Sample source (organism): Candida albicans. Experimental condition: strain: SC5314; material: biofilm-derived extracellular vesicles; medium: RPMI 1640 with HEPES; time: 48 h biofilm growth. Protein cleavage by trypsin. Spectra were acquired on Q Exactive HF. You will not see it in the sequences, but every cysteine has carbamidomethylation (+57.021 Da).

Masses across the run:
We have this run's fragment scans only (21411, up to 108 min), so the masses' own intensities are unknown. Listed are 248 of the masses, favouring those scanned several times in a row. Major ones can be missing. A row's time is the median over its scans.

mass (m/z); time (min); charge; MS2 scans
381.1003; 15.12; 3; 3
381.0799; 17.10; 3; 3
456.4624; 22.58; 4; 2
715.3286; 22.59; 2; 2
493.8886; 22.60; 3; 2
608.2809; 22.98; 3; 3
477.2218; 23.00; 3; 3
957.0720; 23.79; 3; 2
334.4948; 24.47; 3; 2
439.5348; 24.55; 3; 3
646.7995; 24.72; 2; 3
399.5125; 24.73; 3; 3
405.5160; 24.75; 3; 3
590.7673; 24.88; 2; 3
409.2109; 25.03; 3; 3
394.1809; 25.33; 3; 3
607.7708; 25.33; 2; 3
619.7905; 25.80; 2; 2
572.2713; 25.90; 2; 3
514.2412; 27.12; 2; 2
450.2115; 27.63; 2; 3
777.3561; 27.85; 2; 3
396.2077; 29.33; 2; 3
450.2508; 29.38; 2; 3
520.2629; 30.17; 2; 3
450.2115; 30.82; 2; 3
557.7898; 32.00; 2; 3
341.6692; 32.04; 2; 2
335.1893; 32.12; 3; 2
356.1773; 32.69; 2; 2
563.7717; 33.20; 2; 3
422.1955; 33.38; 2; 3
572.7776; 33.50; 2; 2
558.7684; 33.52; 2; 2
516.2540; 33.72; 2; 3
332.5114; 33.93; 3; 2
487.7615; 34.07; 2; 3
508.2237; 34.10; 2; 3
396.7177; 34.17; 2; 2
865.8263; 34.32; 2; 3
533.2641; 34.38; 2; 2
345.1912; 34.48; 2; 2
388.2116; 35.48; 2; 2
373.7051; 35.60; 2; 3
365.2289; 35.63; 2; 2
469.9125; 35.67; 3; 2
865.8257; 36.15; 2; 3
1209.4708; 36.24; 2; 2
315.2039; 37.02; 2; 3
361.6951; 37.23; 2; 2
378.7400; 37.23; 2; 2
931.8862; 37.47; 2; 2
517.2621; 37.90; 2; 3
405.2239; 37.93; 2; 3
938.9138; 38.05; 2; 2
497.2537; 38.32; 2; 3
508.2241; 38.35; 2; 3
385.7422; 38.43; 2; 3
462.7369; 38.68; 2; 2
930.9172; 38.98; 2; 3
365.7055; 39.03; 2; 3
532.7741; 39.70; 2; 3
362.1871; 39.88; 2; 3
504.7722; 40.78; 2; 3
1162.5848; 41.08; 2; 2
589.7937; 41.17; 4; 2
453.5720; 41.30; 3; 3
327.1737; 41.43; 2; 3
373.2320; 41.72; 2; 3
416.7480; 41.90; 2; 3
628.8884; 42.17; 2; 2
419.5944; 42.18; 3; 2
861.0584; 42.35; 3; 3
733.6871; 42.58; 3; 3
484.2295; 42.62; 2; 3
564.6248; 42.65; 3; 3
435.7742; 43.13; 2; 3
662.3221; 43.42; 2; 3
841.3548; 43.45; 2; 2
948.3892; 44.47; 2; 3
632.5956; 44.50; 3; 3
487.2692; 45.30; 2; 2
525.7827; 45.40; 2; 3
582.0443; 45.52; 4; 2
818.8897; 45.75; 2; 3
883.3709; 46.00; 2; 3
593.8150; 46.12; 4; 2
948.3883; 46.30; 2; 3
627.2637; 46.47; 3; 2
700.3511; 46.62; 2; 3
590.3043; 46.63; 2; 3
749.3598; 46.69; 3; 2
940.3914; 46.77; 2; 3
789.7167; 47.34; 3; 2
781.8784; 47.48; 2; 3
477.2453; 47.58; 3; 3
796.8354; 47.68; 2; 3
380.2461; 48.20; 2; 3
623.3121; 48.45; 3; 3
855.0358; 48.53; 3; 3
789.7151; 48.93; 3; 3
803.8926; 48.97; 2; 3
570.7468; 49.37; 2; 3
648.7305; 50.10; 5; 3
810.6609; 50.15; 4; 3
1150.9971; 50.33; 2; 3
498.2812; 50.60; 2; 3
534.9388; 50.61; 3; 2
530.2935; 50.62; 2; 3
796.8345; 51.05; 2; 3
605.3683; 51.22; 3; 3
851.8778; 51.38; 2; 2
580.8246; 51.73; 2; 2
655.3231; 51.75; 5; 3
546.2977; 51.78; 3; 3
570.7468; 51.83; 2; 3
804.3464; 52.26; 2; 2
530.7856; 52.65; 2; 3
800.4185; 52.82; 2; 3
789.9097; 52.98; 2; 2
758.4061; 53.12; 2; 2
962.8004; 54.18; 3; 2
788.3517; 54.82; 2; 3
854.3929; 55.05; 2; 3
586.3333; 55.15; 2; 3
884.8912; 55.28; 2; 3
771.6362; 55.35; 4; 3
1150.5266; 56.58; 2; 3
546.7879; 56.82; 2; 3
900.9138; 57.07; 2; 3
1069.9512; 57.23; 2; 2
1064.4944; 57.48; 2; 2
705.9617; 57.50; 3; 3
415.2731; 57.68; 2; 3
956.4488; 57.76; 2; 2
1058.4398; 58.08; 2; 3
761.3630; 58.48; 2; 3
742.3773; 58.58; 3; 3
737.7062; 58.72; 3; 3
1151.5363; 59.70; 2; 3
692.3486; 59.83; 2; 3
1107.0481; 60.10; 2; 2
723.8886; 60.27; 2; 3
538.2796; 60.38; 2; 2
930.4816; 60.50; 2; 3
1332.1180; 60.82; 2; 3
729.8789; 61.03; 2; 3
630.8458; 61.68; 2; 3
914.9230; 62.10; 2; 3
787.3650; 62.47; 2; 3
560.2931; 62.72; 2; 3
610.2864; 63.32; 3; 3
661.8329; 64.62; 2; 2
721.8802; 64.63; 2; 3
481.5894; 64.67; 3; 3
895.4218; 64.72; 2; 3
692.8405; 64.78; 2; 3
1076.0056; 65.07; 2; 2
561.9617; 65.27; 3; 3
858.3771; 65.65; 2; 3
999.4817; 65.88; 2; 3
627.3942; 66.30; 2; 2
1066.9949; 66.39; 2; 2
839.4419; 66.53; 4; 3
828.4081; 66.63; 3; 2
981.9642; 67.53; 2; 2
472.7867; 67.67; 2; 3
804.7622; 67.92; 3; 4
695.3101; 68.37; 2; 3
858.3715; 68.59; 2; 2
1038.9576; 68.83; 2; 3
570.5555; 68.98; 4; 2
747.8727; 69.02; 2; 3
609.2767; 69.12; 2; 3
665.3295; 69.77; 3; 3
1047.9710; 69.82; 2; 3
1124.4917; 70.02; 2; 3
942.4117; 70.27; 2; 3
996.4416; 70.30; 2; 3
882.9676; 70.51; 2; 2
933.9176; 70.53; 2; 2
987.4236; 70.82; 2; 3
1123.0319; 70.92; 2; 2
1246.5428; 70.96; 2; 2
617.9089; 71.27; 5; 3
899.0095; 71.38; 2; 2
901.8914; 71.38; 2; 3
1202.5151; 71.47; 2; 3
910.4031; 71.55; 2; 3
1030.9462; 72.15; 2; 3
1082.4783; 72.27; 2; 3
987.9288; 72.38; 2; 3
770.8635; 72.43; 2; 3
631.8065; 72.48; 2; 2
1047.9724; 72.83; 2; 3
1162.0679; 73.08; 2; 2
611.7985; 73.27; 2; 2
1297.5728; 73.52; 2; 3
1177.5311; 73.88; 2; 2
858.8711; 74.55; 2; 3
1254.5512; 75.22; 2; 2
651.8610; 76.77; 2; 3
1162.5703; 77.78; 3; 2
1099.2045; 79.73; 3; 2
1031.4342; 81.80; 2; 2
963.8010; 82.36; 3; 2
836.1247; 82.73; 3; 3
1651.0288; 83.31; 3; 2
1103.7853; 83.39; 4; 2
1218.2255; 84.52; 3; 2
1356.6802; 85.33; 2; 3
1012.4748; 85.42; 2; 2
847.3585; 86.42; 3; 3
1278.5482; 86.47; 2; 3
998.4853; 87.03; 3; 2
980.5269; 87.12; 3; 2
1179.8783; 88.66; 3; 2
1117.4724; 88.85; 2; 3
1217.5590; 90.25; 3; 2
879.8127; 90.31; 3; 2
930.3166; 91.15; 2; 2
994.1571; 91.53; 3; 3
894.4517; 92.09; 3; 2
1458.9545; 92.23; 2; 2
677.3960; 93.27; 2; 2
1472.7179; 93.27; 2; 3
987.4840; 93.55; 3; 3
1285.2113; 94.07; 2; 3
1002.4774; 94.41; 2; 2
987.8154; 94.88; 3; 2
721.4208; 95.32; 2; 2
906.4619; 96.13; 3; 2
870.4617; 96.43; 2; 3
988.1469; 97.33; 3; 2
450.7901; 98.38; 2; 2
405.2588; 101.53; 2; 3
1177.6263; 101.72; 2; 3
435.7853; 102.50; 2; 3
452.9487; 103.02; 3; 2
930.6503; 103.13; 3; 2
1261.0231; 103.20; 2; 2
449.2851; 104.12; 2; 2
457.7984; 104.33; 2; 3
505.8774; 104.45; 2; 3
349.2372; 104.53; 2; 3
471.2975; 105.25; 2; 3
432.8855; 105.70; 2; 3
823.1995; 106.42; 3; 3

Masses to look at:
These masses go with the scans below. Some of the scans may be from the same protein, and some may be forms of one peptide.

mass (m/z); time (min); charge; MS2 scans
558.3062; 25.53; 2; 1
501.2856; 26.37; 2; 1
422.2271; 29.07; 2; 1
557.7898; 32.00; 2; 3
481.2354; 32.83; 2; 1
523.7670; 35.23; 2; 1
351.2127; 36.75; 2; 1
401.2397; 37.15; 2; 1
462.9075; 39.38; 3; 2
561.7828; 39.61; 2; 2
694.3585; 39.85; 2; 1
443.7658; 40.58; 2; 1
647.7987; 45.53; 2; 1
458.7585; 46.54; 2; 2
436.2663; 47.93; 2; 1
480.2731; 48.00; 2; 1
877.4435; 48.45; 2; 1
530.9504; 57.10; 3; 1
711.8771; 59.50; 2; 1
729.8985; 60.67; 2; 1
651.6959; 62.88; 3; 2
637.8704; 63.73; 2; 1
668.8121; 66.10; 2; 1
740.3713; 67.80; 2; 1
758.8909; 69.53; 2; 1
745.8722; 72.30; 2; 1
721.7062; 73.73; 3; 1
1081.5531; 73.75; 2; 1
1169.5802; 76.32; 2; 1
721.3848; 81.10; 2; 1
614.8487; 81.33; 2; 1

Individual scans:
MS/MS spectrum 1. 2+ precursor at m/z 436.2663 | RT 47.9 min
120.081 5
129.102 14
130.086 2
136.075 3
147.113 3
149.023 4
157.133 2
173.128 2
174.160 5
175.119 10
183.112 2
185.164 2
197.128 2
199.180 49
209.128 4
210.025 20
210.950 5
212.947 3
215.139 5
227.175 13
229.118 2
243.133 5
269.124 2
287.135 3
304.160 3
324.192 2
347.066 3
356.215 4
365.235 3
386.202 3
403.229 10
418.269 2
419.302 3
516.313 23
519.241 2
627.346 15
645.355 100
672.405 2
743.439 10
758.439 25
Top candidate: IIELVER
P(correct): 0.99
Identified fragments:
175.119 y1
199.180 a2
215.139 internal IE-CO
227.175 b2
229.118 internal VE
243.133 internal IE
287.135 y2-NH3
304.160 y2
356.215 b3
386.202 y3-NH3
403.229 y3
516.313 y4
627.346 y5-H2O
645.355 y5
758.439 y6

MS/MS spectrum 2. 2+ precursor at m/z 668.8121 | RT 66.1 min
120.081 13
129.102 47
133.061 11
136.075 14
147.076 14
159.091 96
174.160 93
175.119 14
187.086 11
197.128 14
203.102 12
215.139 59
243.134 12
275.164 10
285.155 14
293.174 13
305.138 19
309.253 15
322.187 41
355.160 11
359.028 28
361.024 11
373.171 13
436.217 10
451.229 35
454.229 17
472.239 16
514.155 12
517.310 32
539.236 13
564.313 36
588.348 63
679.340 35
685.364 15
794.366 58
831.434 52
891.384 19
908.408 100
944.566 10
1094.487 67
Top candidate: ELWNDDIEFR
P(correct): 0.99
Identified fragments:
120.081 imm F
159.091 imm W
175.119 y1
215.139 a2
243.134 b2
322.187 y2
451.229 y3
539.236 y8-NH3^2
564.313 y4
679.340 y5
794.366 y6
891.384 y7-NH3
908.408 y7
1094.487 y8

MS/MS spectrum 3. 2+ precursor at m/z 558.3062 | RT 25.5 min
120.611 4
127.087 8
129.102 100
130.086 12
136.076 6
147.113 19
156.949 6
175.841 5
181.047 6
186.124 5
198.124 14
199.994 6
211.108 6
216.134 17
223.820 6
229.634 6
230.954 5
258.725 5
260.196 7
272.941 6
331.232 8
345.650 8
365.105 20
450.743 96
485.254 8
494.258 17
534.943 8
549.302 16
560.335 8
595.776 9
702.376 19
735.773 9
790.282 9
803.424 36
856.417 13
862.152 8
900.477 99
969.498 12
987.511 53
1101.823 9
Top candidate: KSPTGNEAALK
P(correct): 0.99
Identified fragments:
129.102 y1-H2O
130.086 y1-NH3
147.113 y1
198.124 b2-H2O
216.134 b2
260.196 y2
331.232 y3
450.743 y9^2
485.254 b10^2
494.258 y10^2
549.302 precursor-H2O^2
702.376 y7
803.424 y8
856.417 b9
900.477 y9
969.498 b10
987.511 y10

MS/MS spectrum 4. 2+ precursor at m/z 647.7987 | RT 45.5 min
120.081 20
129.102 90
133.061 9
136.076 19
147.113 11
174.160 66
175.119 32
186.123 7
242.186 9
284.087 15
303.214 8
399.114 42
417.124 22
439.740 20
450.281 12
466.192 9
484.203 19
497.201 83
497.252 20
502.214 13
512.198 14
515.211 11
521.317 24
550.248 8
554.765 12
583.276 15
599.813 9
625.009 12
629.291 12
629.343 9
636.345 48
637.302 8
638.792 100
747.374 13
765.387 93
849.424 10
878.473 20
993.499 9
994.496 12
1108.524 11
Top candidate: EGDDIEDAFKR
P(correct): 0.99
Identified fragments:
120.081 imm F
175.119 y1
284.087 b3-H2O
303.214 y2
399.114 b4-H2O
417.124 b4
439.740 y7^2
450.281 y3
497.252 y8^2
512.198 b5-H2O
521.317 y4
554.765 y9^2
583.276 y10^2
636.345 y5
638.792 precursor-H2O^2
747.374 y6-H2O
765.387 y6
878.473 y7
993.499 y8
1108.524 y9

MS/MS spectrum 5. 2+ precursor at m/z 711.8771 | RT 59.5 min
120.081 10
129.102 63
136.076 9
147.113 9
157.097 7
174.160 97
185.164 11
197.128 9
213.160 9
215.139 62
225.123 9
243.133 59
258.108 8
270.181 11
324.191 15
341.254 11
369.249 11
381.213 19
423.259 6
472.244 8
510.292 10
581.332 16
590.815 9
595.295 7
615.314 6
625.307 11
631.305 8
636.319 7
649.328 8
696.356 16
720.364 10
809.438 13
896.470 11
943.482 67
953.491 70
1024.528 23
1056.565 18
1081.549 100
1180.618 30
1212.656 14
Top candidate: ELVGAGSLDASYLK
P(correct): 0.99
Identified fragments:
129.102 y1-H2O
136.076 imm Y
147.113 y1
157.097 internal VG
185.164 internal LV-CO
213.160 internal LV
215.139 a2
225.123 b2-H2O
243.133 b2
270.181 internal LVG
324.191 b3-H2O
381.213 b4-H2O
423.259 y3
510.292 y4
581.332 y5
590.815 y12^2
696.356 y6
809.438 y7
896.470 y8
953.491 y9
1024.528 y10
1081.549 y11
1180.618 y12

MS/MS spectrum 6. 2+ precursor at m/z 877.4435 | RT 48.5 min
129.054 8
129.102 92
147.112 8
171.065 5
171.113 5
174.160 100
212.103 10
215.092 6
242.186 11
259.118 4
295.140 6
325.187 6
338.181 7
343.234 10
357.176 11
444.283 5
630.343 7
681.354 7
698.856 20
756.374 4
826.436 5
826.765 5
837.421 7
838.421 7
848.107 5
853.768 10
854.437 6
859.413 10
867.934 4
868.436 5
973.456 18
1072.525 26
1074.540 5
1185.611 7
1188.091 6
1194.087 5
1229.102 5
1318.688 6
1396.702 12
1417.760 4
Top candidate: LGADPNIVNNDGETPVK with an M+1 precursor
P(correct): 0.99
Identified fragments:
129.102 y1-H2O
147.112 y1
171.113 b2
325.187 internal PNI
343.234 y3
357.176 b4
444.283 y4
630.343 y6
681.354 b7
698.856 y13^2
756.374 y14^2
859.413 y8
867.934 precursor-H2O^2
868.436 precursor-NH3^2
973.456 y9
1072.525 y10
1185.611 y11
1396.702 y13

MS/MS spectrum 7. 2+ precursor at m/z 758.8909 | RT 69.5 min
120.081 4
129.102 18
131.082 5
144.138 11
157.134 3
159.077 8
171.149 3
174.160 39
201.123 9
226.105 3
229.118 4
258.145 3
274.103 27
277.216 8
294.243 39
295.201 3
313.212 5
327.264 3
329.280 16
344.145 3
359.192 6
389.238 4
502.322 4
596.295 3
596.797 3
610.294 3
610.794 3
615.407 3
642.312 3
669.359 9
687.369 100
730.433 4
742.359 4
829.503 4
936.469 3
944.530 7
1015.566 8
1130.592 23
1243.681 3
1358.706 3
Top candidate: SADIDADVDLLIEK
P(correct): 0.99
Identified fragments:
129.102 y1-H2O
131.082 a2
159.077 b2
258.145 y2-H2O
274.103 b3
344.145 internal DID
389.238 y3
502.322 y4
615.407 y5
730.433 y6
829.503 y7
944.530 y8
1015.566 y9
1130.592 y10
1243.681 y11
1358.706 y12

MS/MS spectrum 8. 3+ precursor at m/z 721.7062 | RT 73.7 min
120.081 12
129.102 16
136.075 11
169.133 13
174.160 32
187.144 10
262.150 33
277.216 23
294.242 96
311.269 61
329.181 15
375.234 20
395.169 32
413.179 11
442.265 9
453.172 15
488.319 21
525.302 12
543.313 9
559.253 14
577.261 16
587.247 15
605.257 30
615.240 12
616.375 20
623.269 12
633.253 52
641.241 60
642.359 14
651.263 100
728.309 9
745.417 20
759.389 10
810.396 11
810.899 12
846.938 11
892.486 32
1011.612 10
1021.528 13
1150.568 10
Top candidate: LSQITPVGSEEEFEQLLSR with an M+1 precursor
P(correct): 0.99
Identified fragments:
120.081 imm F
262.150 y2
329.181 b3
375.234 y3
442.265 b4
488.319 y4
525.302 b5-H2O
543.313 b5
616.375 y5
745.417 y6
810.396 y14^2
810.899 y14^2 iso1
892.486 y7
1021.528 y8
1150.568 y9

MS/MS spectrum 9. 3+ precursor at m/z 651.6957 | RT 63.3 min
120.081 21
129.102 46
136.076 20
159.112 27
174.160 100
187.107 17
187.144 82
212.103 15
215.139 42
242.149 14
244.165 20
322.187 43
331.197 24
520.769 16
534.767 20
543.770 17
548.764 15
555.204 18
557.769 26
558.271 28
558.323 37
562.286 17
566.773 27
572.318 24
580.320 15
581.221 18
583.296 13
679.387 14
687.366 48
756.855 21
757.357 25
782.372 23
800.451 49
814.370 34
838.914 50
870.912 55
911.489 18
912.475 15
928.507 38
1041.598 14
Top candidate: SVTNPNVSLIQIEGVASPK
P(correct): 0.90
Identified fragments:
129.102 y1-H2O
159.112 a2
187.107 b2
242.149 y5-H2O^2
244.165 y2
331.197 y3
558.323 y6
687.366 y7
782.372 b8-NH3
800.451 y8
911.489 y9-NH3
912.475 b9
928.507 y9
1041.598 y10

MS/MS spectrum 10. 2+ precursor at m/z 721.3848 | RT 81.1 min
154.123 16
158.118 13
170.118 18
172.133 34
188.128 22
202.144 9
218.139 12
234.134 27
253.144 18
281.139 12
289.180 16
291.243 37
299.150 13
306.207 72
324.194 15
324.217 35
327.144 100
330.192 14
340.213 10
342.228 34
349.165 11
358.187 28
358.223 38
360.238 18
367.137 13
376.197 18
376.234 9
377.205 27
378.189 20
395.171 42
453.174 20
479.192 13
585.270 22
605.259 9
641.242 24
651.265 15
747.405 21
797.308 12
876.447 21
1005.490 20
Top candidate: [Gln->pyro-Glu]-QVLLEEGPEVFAK
P(correct): 0.90
Identified fragments:
324.194 b3
747.405 y7
876.447 y8
1005.490 y9

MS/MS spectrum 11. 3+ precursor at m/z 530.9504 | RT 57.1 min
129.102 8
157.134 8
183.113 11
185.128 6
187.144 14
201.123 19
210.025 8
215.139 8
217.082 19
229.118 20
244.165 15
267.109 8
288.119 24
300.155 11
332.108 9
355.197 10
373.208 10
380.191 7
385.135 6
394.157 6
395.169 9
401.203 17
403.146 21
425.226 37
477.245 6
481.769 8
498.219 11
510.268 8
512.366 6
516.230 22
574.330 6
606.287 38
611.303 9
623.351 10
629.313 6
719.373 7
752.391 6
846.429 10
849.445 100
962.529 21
Top candidate: LDTDAIIPEIHEPK
P(correct): 0.99
Identified fragments:
129.102 y1-H2O
157.134 internal AI-CO
185.128 internal AI
201.123 a2
217.082 internal DT
229.118 b2
244.165 y2
267.109 internal HE
288.119 internal TDA
300.155 internal DAI
332.108 internal DTD
355.197 y3-H2O
373.208 y3
380.191 internal EIH
401.203 internal TDAI
403.146 internal DTDA
425.226 y7^2
477.245 internal PEIH
481.769 y8^2
498.219 b5-H2O
510.268 y4
516.230 b5
606.287 internal PEIHE
611.303 b6-H2O
623.351 y5
629.313 b6
752.391 y6
849.445 y7
962.529 y8

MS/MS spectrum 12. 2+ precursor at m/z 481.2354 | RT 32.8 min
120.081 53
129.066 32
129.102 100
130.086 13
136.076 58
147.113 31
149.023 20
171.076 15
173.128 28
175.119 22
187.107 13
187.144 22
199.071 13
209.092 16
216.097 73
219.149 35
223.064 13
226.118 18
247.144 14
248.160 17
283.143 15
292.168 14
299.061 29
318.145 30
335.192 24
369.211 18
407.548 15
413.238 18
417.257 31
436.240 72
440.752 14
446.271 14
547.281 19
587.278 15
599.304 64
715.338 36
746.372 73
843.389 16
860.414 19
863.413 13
Top candidate: TNFYTSTK
P(correct): 0.99
Identified fragments:
120.081 imm F
129.102 y1-H2O
130.086 y1-NH3
136.076 imm Y
147.113 y1
199.071 b2-NH3
216.097 b2
248.160 y2
335.192 y3
436.240 y4
599.304 y5
746.372 y6
843.389 y7-NH3
860.414 y7

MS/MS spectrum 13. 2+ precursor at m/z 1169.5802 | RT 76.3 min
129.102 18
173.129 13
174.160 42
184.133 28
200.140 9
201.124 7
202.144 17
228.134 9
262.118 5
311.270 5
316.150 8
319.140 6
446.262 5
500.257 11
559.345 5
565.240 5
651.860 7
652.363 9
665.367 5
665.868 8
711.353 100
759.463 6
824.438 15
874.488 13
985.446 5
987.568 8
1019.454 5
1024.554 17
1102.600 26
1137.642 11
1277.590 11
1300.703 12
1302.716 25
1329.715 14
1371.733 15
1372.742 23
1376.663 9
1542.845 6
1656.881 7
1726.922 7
Top candidate: VVGDLAQFMVSNTLTEEDVNR with an M+1 precursor
P(correct): 0.60
Other possibilities: TGEKTISLETIYTRCCHLR 0.15
Identified fragments for the first candidate:
665.367 b7-H2O
1277.590 y11
1376.663 y12

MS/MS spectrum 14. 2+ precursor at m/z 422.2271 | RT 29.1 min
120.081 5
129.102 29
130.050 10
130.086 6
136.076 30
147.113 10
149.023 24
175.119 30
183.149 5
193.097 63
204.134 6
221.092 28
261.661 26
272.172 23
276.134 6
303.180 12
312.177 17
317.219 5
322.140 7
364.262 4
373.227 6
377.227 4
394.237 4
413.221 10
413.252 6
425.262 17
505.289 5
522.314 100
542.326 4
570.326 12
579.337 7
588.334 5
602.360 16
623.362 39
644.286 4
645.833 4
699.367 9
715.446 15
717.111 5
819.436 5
Top candidate: GYTPLHR
P(correct): 0.98
Identified fragments:
136.076 imm Y
175.119 y1
193.097 a2
221.092 b2
261.661 y4^2
303.180 y5-H2O^2
312.177 y2
322.140 b3
413.221 precursor-H2O^2
425.262 y3
505.289 y4-NH3
522.314 y4
623.362 y5

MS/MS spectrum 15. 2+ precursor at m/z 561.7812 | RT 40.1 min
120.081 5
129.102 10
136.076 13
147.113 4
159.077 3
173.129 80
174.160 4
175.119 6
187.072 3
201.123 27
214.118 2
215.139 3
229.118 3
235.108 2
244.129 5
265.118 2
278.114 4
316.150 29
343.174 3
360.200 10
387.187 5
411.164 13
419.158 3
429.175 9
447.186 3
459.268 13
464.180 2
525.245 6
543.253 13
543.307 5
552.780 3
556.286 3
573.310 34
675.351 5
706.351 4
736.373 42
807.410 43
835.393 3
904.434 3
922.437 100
Top candidate: SLDAYNVNAR
P(correct): 0.99
Identified fragments:
136.076 imm Y
159.077 internal DA-CO
173.129 a2
175.119 y1
187.072 internal DA
201.123 b2
214.118 internal NV
229.118 internal LD
235.108 internal AY
278.114 internal YN
316.150 b3
343.174 y3-NH3
360.200 y3
387.187 b4
459.268 y4
464.180 internal DAYN
552.780 precursor-H2O^2
556.286 y5-NH3
573.310 y5
736.373 y6
807.410 y7
904.434 y8-H2O
922.437 y8

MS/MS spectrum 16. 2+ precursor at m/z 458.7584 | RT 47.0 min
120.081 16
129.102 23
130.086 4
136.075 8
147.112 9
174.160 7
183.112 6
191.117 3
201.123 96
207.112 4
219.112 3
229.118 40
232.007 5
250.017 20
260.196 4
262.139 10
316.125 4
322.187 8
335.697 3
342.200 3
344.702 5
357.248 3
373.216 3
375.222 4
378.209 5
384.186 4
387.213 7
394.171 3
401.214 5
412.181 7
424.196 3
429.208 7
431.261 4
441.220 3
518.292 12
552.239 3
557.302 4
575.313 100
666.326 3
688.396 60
Top candidate: DLIGSGNLK
P(correct): 0.99
Identified fragments:
129.102 y1-H2O
130.086 y1-NH3
147.112 y1
201.123 a2
229.118 b2
260.196 y2
316.125 internal GSGN
335.697 y7-H2O^2
342.200 b3
344.702 y7^2
431.261 y4
518.292 y5
557.302 y6-H2O
575.313 y6
688.396 y7

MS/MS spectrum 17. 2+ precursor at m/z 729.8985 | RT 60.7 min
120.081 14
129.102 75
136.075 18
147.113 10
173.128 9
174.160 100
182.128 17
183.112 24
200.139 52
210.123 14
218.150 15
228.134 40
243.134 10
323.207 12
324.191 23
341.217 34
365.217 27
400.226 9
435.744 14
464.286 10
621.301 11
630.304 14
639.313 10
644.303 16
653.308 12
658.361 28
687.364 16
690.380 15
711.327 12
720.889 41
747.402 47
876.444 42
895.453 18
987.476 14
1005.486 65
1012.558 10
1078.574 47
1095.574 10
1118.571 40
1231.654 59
Relative to scan 10, this peptide measures about 17.03 Da heavier. Recurring here: that scan's y7, y8 and y9. Moved by the same mass: scan 10's b3 to 341.217.
Top candidate: QVLLEEGPEVFAK
P(correct): 0.99
Identified fragments:
120.081 imm F
129.102 y1-H2O
147.113 y1
200.139 a2
210.123 b2-H2O
218.150 y2
228.134 b2
243.134 internal LE
323.207 b3-H2O
324.191 b3-NH3
341.217 b3
365.217 y3
464.286 y4
690.380 y6
720.889 precursor-H2O^2
747.402 y7
876.444 y8
987.476 y9-H2O
1005.486 y9
1118.571 y10
1231.654 y11

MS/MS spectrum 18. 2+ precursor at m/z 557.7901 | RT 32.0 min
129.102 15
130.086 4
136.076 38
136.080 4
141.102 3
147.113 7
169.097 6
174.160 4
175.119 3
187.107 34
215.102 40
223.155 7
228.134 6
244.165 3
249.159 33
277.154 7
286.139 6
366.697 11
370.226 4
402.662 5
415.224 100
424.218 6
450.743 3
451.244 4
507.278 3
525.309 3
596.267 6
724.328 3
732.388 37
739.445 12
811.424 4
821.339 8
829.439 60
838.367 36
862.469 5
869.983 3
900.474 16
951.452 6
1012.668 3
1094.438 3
Top candidate: DVAPPQSTATK
P(correct): 0.98
Identified fragments:
129.102 y1-H2O
130.086 y1-NH3
141.102 internal AP-CO
147.113 y1
169.097 internal AP
187.107 a2
215.102 b2
286.139 b3
366.697 y7^2
415.224 y8^2
450.743 y9^2
451.244 y9^2 iso1
507.278 y5
732.388 y7
811.424 y8-H2O
829.439 y8
900.474 y9

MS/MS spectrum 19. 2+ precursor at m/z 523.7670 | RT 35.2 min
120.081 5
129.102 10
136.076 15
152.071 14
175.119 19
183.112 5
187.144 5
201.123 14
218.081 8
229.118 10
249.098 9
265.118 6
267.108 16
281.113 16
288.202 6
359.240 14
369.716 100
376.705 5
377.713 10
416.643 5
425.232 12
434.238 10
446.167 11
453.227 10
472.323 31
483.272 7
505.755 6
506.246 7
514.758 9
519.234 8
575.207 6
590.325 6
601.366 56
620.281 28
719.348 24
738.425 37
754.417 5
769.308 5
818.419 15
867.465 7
Top candidate: EVVVTCSPR
P(correct): 0.99
Identified fragments:
175.119 y1
201.123 a2
229.118 b2
446.167 internal TCSP
514.758 precursor-H2O^2
519.234 y4
620.281 y5
719.348 y6
818.419 y7

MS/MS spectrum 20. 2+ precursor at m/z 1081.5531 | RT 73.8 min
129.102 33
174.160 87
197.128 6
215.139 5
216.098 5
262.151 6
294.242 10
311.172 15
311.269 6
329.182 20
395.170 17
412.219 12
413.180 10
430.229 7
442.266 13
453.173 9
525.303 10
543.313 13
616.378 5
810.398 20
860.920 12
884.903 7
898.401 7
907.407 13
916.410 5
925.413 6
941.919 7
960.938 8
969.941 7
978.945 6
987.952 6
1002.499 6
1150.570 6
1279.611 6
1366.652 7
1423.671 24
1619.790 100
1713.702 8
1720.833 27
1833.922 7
Top candidate: LSQITPVGSEEEFEQLLSR
P(correct): 0.99
Identified fragments:
197.128 internal PV
215.139 internal IT
216.098 internal SQ
262.151 y2
311.172 b3-H2O
329.182 b3
430.229 internal SQIT
442.266 b4
525.303 b5-H2O
543.313 b5
616.378 y5
810.398 y14^2
860.920 y15^2
1150.570 y9
1279.611 y10
1366.652 y11
1423.671 y12
1619.790 y14
1720.833 y15
1833.922 y16

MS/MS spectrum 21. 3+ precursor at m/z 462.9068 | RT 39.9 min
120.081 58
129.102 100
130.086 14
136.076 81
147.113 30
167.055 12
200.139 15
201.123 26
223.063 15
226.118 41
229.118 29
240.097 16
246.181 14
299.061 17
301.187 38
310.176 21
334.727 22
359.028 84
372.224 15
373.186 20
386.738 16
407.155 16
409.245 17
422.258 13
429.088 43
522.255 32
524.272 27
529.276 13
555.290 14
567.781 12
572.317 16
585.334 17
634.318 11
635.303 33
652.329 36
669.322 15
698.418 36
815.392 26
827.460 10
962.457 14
Top candidate: AKPQFYQDYVK
P(correct): 0.99
Identified fragments:
120.081 imm F
129.102 y1-H2O
130.086 y1-NH3
136.076 imm Y
147.113 y1
200.139 b2
246.181 y2
373.186 internal PQF
407.155 internal YQD
409.245 y3
524.272 y4
555.290 b5-NH3
572.317 b5
634.318 y5-H2O
635.303 y5-NH3
652.329 y5
815.392 y6
962.457 y7

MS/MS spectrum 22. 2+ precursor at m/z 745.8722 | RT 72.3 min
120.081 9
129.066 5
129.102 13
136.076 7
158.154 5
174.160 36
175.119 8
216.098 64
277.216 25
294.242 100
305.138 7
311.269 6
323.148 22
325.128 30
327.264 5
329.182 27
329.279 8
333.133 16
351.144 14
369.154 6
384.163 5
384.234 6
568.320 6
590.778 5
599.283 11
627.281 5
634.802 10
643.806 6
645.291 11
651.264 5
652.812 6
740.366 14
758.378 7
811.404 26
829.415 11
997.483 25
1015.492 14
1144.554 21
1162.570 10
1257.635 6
Top candidate: no reliable match

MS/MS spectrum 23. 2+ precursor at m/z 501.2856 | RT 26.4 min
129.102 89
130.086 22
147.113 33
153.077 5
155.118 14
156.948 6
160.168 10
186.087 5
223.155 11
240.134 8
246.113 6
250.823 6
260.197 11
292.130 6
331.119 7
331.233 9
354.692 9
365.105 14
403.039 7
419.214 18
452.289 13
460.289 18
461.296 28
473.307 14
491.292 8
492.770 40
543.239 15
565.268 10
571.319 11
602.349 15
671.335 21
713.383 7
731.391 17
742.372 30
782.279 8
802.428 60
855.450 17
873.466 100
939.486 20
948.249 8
Top candidate: KAAEEAAALK
P(correct): 0.99
Identified fragments:
129.102 y1-H2O
130.086 y1-NH3
147.113 y1
260.197 y2
331.233 y3
473.307 y5
492.770 precursor-NH3^2
602.349 y6
671.335 b7
713.383 y7-H2O
731.391 y7
742.372 b8
802.428 y8
855.450 b9
873.466 y9

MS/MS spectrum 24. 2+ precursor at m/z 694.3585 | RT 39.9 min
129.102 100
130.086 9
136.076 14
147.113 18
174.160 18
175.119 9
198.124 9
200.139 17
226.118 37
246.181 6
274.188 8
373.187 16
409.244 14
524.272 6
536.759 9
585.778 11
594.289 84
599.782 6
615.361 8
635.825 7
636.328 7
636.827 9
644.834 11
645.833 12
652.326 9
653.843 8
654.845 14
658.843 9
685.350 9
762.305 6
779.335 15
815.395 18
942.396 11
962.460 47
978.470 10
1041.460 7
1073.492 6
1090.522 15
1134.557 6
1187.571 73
Top candidate: AKPQFYQDYVK with an M+1 precursor
P(correct): 0.99
Identified fragments:
129.102 y1-H2O
130.086 y1-NH3
136.076 imm Y
147.113 y1
198.124 internal PQ-CO
200.139 b2
226.118 internal PQ
246.181 y2
373.187 internal PQF
409.244 y3
524.272 y4
536.759 y8-H2O^2
585.778 y9-NH3^2
594.289 y9^2
652.326 y5
779.335 internal PQFYQD
815.395 y6
962.460 y7
978.470 b8
1073.492 y8-NH3
1090.522 y8
1187.571 y9

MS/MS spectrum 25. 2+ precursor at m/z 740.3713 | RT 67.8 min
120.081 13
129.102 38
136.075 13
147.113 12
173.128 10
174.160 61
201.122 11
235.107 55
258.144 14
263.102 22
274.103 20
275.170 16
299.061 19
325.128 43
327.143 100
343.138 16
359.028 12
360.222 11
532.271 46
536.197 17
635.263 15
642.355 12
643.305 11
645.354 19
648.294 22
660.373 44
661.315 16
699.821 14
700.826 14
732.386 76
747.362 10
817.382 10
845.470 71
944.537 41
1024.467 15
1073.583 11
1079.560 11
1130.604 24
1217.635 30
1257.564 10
Top candidate: DFSGEVLSIGDNVK
P(correct): 0.99
Identified fragments:
120.081 imm F
129.102 y1-H2O
147.113 y1
173.128 internal LS-CO
201.122 internal LS
235.107 a2
258.144 internal SIG
263.102 b2
274.103 internal SGE
360.222 y3
532.271 y5
536.197 b5
635.263 b6
645.354 y6
732.386 y7
845.470 y8
944.537 y9
1073.583 y10
1130.604 y11
1217.635 y12

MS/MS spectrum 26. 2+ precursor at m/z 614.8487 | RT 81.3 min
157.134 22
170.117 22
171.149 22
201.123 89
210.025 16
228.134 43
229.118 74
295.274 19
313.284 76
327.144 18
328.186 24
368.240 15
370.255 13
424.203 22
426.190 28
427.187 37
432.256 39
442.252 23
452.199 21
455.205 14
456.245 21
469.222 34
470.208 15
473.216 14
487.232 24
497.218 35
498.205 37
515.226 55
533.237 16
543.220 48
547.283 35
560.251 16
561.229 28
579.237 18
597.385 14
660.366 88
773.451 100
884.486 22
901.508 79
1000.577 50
Top candidate: DIVQILDGLSR
P(correct): 0.99
Identified fragments:
201.123 a2
228.134 internal VQ
229.118 b2
328.186 b3
432.256 y4
442.252 y8-H2O^2
456.245 b4
547.283 y5
660.366 y6
773.451 y7
884.486 y8-NH3
901.508 y8
1000.577 y9

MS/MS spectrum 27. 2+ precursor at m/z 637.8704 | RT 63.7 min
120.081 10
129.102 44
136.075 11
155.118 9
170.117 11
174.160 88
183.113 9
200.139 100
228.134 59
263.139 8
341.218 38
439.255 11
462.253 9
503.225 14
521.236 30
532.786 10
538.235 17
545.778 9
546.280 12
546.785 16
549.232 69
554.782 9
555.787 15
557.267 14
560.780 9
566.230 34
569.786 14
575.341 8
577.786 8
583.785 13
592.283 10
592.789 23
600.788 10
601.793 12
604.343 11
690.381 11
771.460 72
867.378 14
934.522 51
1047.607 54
Top candidate: NILYPVLESVK
P(correct): 0.99
Identified fragments:
129.102 y1-H2O
136.075 imm Y
200.139 a2
228.134 b2
341.218 b3
439.255 internal PVLE
462.253 y4
575.341 y5
771.460 y7
934.522 y8
1047.607 y9

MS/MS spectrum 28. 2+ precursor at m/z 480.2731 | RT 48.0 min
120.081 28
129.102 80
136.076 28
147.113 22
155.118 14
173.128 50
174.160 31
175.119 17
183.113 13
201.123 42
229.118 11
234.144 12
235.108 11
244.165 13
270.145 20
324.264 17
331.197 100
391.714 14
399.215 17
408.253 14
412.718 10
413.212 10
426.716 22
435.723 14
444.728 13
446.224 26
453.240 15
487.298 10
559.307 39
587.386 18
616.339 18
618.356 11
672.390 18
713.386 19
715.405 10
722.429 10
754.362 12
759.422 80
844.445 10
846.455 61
Top candidate: LSSLLDPSK
P(correct): 0.99
Identified fragments:
129.102 y1-H2O
147.113 y1
173.128 a2
183.113 b2-H2O
201.123 b2
229.118 internal LD
234.144 y2
270.145 b3-H2O
331.197 y3
446.224 y4
559.307 y5
672.390 y6
759.422 y7
846.455 y8

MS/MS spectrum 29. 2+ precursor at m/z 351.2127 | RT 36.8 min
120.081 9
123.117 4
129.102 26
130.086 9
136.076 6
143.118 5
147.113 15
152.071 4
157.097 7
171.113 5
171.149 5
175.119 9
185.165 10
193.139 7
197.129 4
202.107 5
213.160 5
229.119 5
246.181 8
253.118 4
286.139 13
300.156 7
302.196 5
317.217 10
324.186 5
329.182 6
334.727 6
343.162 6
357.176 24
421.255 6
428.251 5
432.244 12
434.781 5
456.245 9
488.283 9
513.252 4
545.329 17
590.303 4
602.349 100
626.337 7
Top candidate: VGIDAVK
P(correct): 0.98
Identified fragments:
129.102 a2
130.086 y1-NH3
143.118 internal GI-CO
147.113 y1
157.097 b2
171.113 internal GI
229.119 internal ID
246.181 y2
286.139 internal GID
300.156 internal IDA
317.217 y3
357.176 internal GIDA
428.251 a5
432.244 y4
456.245 b5
545.329 y5
602.349 y6

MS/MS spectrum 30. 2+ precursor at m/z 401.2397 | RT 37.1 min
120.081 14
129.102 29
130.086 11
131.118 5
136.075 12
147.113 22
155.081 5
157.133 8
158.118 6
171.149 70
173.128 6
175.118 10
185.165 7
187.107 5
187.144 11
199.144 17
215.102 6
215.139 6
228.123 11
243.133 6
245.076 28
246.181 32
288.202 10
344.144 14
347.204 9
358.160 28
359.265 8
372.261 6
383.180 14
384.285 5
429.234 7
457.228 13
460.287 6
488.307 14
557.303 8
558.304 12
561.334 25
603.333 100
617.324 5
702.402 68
Top candidate: VVDEIVK
P(correct): 0.99
Identified fragments:
129.102 y1-H2O
130.086 y1-NH3
147.113 y1
171.149 a2
187.107 internal VD-CO
199.144 b2
215.102 internal VD
215.139 internal EI-CO
243.133 internal EI
245.076 internal DE
246.181 y2
344.144 internal VDE
358.160 internal DEI
359.265 y3
457.228 internal VDEI
488.307 y4
603.333 y5
702.402 y6

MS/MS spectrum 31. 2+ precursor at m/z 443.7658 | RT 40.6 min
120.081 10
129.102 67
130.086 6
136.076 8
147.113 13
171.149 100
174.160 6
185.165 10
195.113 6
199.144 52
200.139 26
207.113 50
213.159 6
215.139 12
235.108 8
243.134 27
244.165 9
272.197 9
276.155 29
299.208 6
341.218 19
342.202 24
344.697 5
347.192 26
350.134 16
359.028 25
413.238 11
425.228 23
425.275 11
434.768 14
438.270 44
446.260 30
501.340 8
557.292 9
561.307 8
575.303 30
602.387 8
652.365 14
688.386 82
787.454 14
Top candidate: VVIEVAKE
P(correct): 0.99
Identified fragments:
171.149 a2
185.165 internal VI-CO
199.144 b2
200.139 internal AK
213.159 internal VI
215.139 internal IE-CO
243.134 internal IE
276.155 y2
299.208 internal VAK
342.202 internal VIE
344.697 y6^2
347.192 y3
413.238 internal IEVA
446.260 y4
557.292 y5-H2O
575.303 y5
688.386 y6
787.454 y7
Probable second peptide in the scan: SFDVPPPK (2+, m/z 443.74): y1 147.113, b2 235.108, y2 244.165, y3 341.218, b3 350.134, y4 438.270, y6 652.365

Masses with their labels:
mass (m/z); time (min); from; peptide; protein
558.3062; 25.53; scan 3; KSPTGNEAALK; STM1
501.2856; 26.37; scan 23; KAAEEAAALK; ZUO1
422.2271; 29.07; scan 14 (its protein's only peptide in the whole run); GYTPLHR; Uncharacterized protein (Q5ANE2) (rests on one peptide)
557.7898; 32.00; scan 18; DVAPPQSTATK; STM1
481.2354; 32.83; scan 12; TNFYTSTK; GDH2
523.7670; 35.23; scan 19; EVVVTCSPR; YIM1
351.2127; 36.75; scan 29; VGIDAVK; PYC2
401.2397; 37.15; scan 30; VVDEIVK; PYC2
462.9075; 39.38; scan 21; AKPQFYQDYVK; GDH2
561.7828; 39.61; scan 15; SLDAYNVNAR; GDH2
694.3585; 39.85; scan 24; AKPQFYQDYVK with an M+1 precursor; GDH2
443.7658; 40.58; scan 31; VVIEVAKE; YIM1
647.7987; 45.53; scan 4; EGDDIEDAFKR; PYC2
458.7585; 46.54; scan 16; DLIGSGNLK; YIM1
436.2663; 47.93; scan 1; IIELVER; ZUO1
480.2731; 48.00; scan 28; LSSLLDPSK; GDH2
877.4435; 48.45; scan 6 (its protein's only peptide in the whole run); LGADPNIVNNDGETPVK with an M+1 precursor; Uncharacterized protein (Q5ANE2) (rests on one peptide)
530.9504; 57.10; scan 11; LDTDAIIPEIHEPK; PYC2
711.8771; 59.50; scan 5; ELVGAGSLDASYLK; ZUO1
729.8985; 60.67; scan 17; QVLLEEGPEVFAK; PYC2
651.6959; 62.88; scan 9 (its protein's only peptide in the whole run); SVTNPNVSLIQIEGVASPK; RPL33A (rests on one peptide)
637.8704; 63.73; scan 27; NILYPVLESVK; YIM1
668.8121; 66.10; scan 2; ELWNDDIEFR; GDH2
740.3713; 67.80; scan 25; DFSGEVLSIGDNVK; YIM1
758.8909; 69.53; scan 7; SADIDADVDLLIEK; ZUO1
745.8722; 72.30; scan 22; not assigned; -
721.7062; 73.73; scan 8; LSQITPVGSEEEFEQLLSR with an M+1 precursor; GDH2
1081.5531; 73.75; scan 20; LSQITPVGSEEEFEQLLSR; GDH2
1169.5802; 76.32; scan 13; VVGDLAQFMVSNTLTEEDVNR with an M+1 precursor (uncertain); PYC2, if the peptide is right
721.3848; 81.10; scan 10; [Gln->pyro-Glu]-QVLLEEGPEVFAK; PYC2
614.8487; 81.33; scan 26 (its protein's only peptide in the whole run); DIVQILDGLSR; Programmed cell death protein 5 (A0A1D8PT84) (rests on one peptide)

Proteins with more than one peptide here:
- Scans 1, 5, 7 and 23: 4 peptides of Zuotin (ZUO1, Q5AF98). These scans cover residues 265-271, 321-330, 367-380 and 411-424 of its 427 residues.
- Scans 2, 8, 12, 15, 20, 21, 24 and 28: 6 peptides of NAD-specific glutamate dehydrogenase (GDH2, A0A1D8PI00). These scans cover residues 374-382, 444-462, 487-494, 548-557, 912-922 and 973-982 of its 1056 residues.
- Scans 3 and 18: 2 peptides of Ribosome-associated protein STM1 (STM1, A0A1D8PK71). These scans cover residues 55-65 and 72-82 of its 267 residues.
- Scans 4, 10, 11, 17, 29 and 30: 5 peptides of Pyruvate carboxylase (PYC2, A0A1D8PLY4). These scans cover residues 201-211, 515-528, 546-558, 691-697 and 728-734 of its 1177 residues. Scan 13 may belong here too.
- Scans 6 and 14: 2 peptides of Uncharacterized protein (CAALFM_C304920CA, Q5ANE2). These scans cover residues 162-168 and 218-234 of its 249 residues.
- Scans 16, 19, 25, 27 and 31: 5 peptides of Yim1p (YIM1, Q5AHE9). These scans cover residues 85-98, 193-201, 222-232, 319-327 and 355-362 of its 362 residues.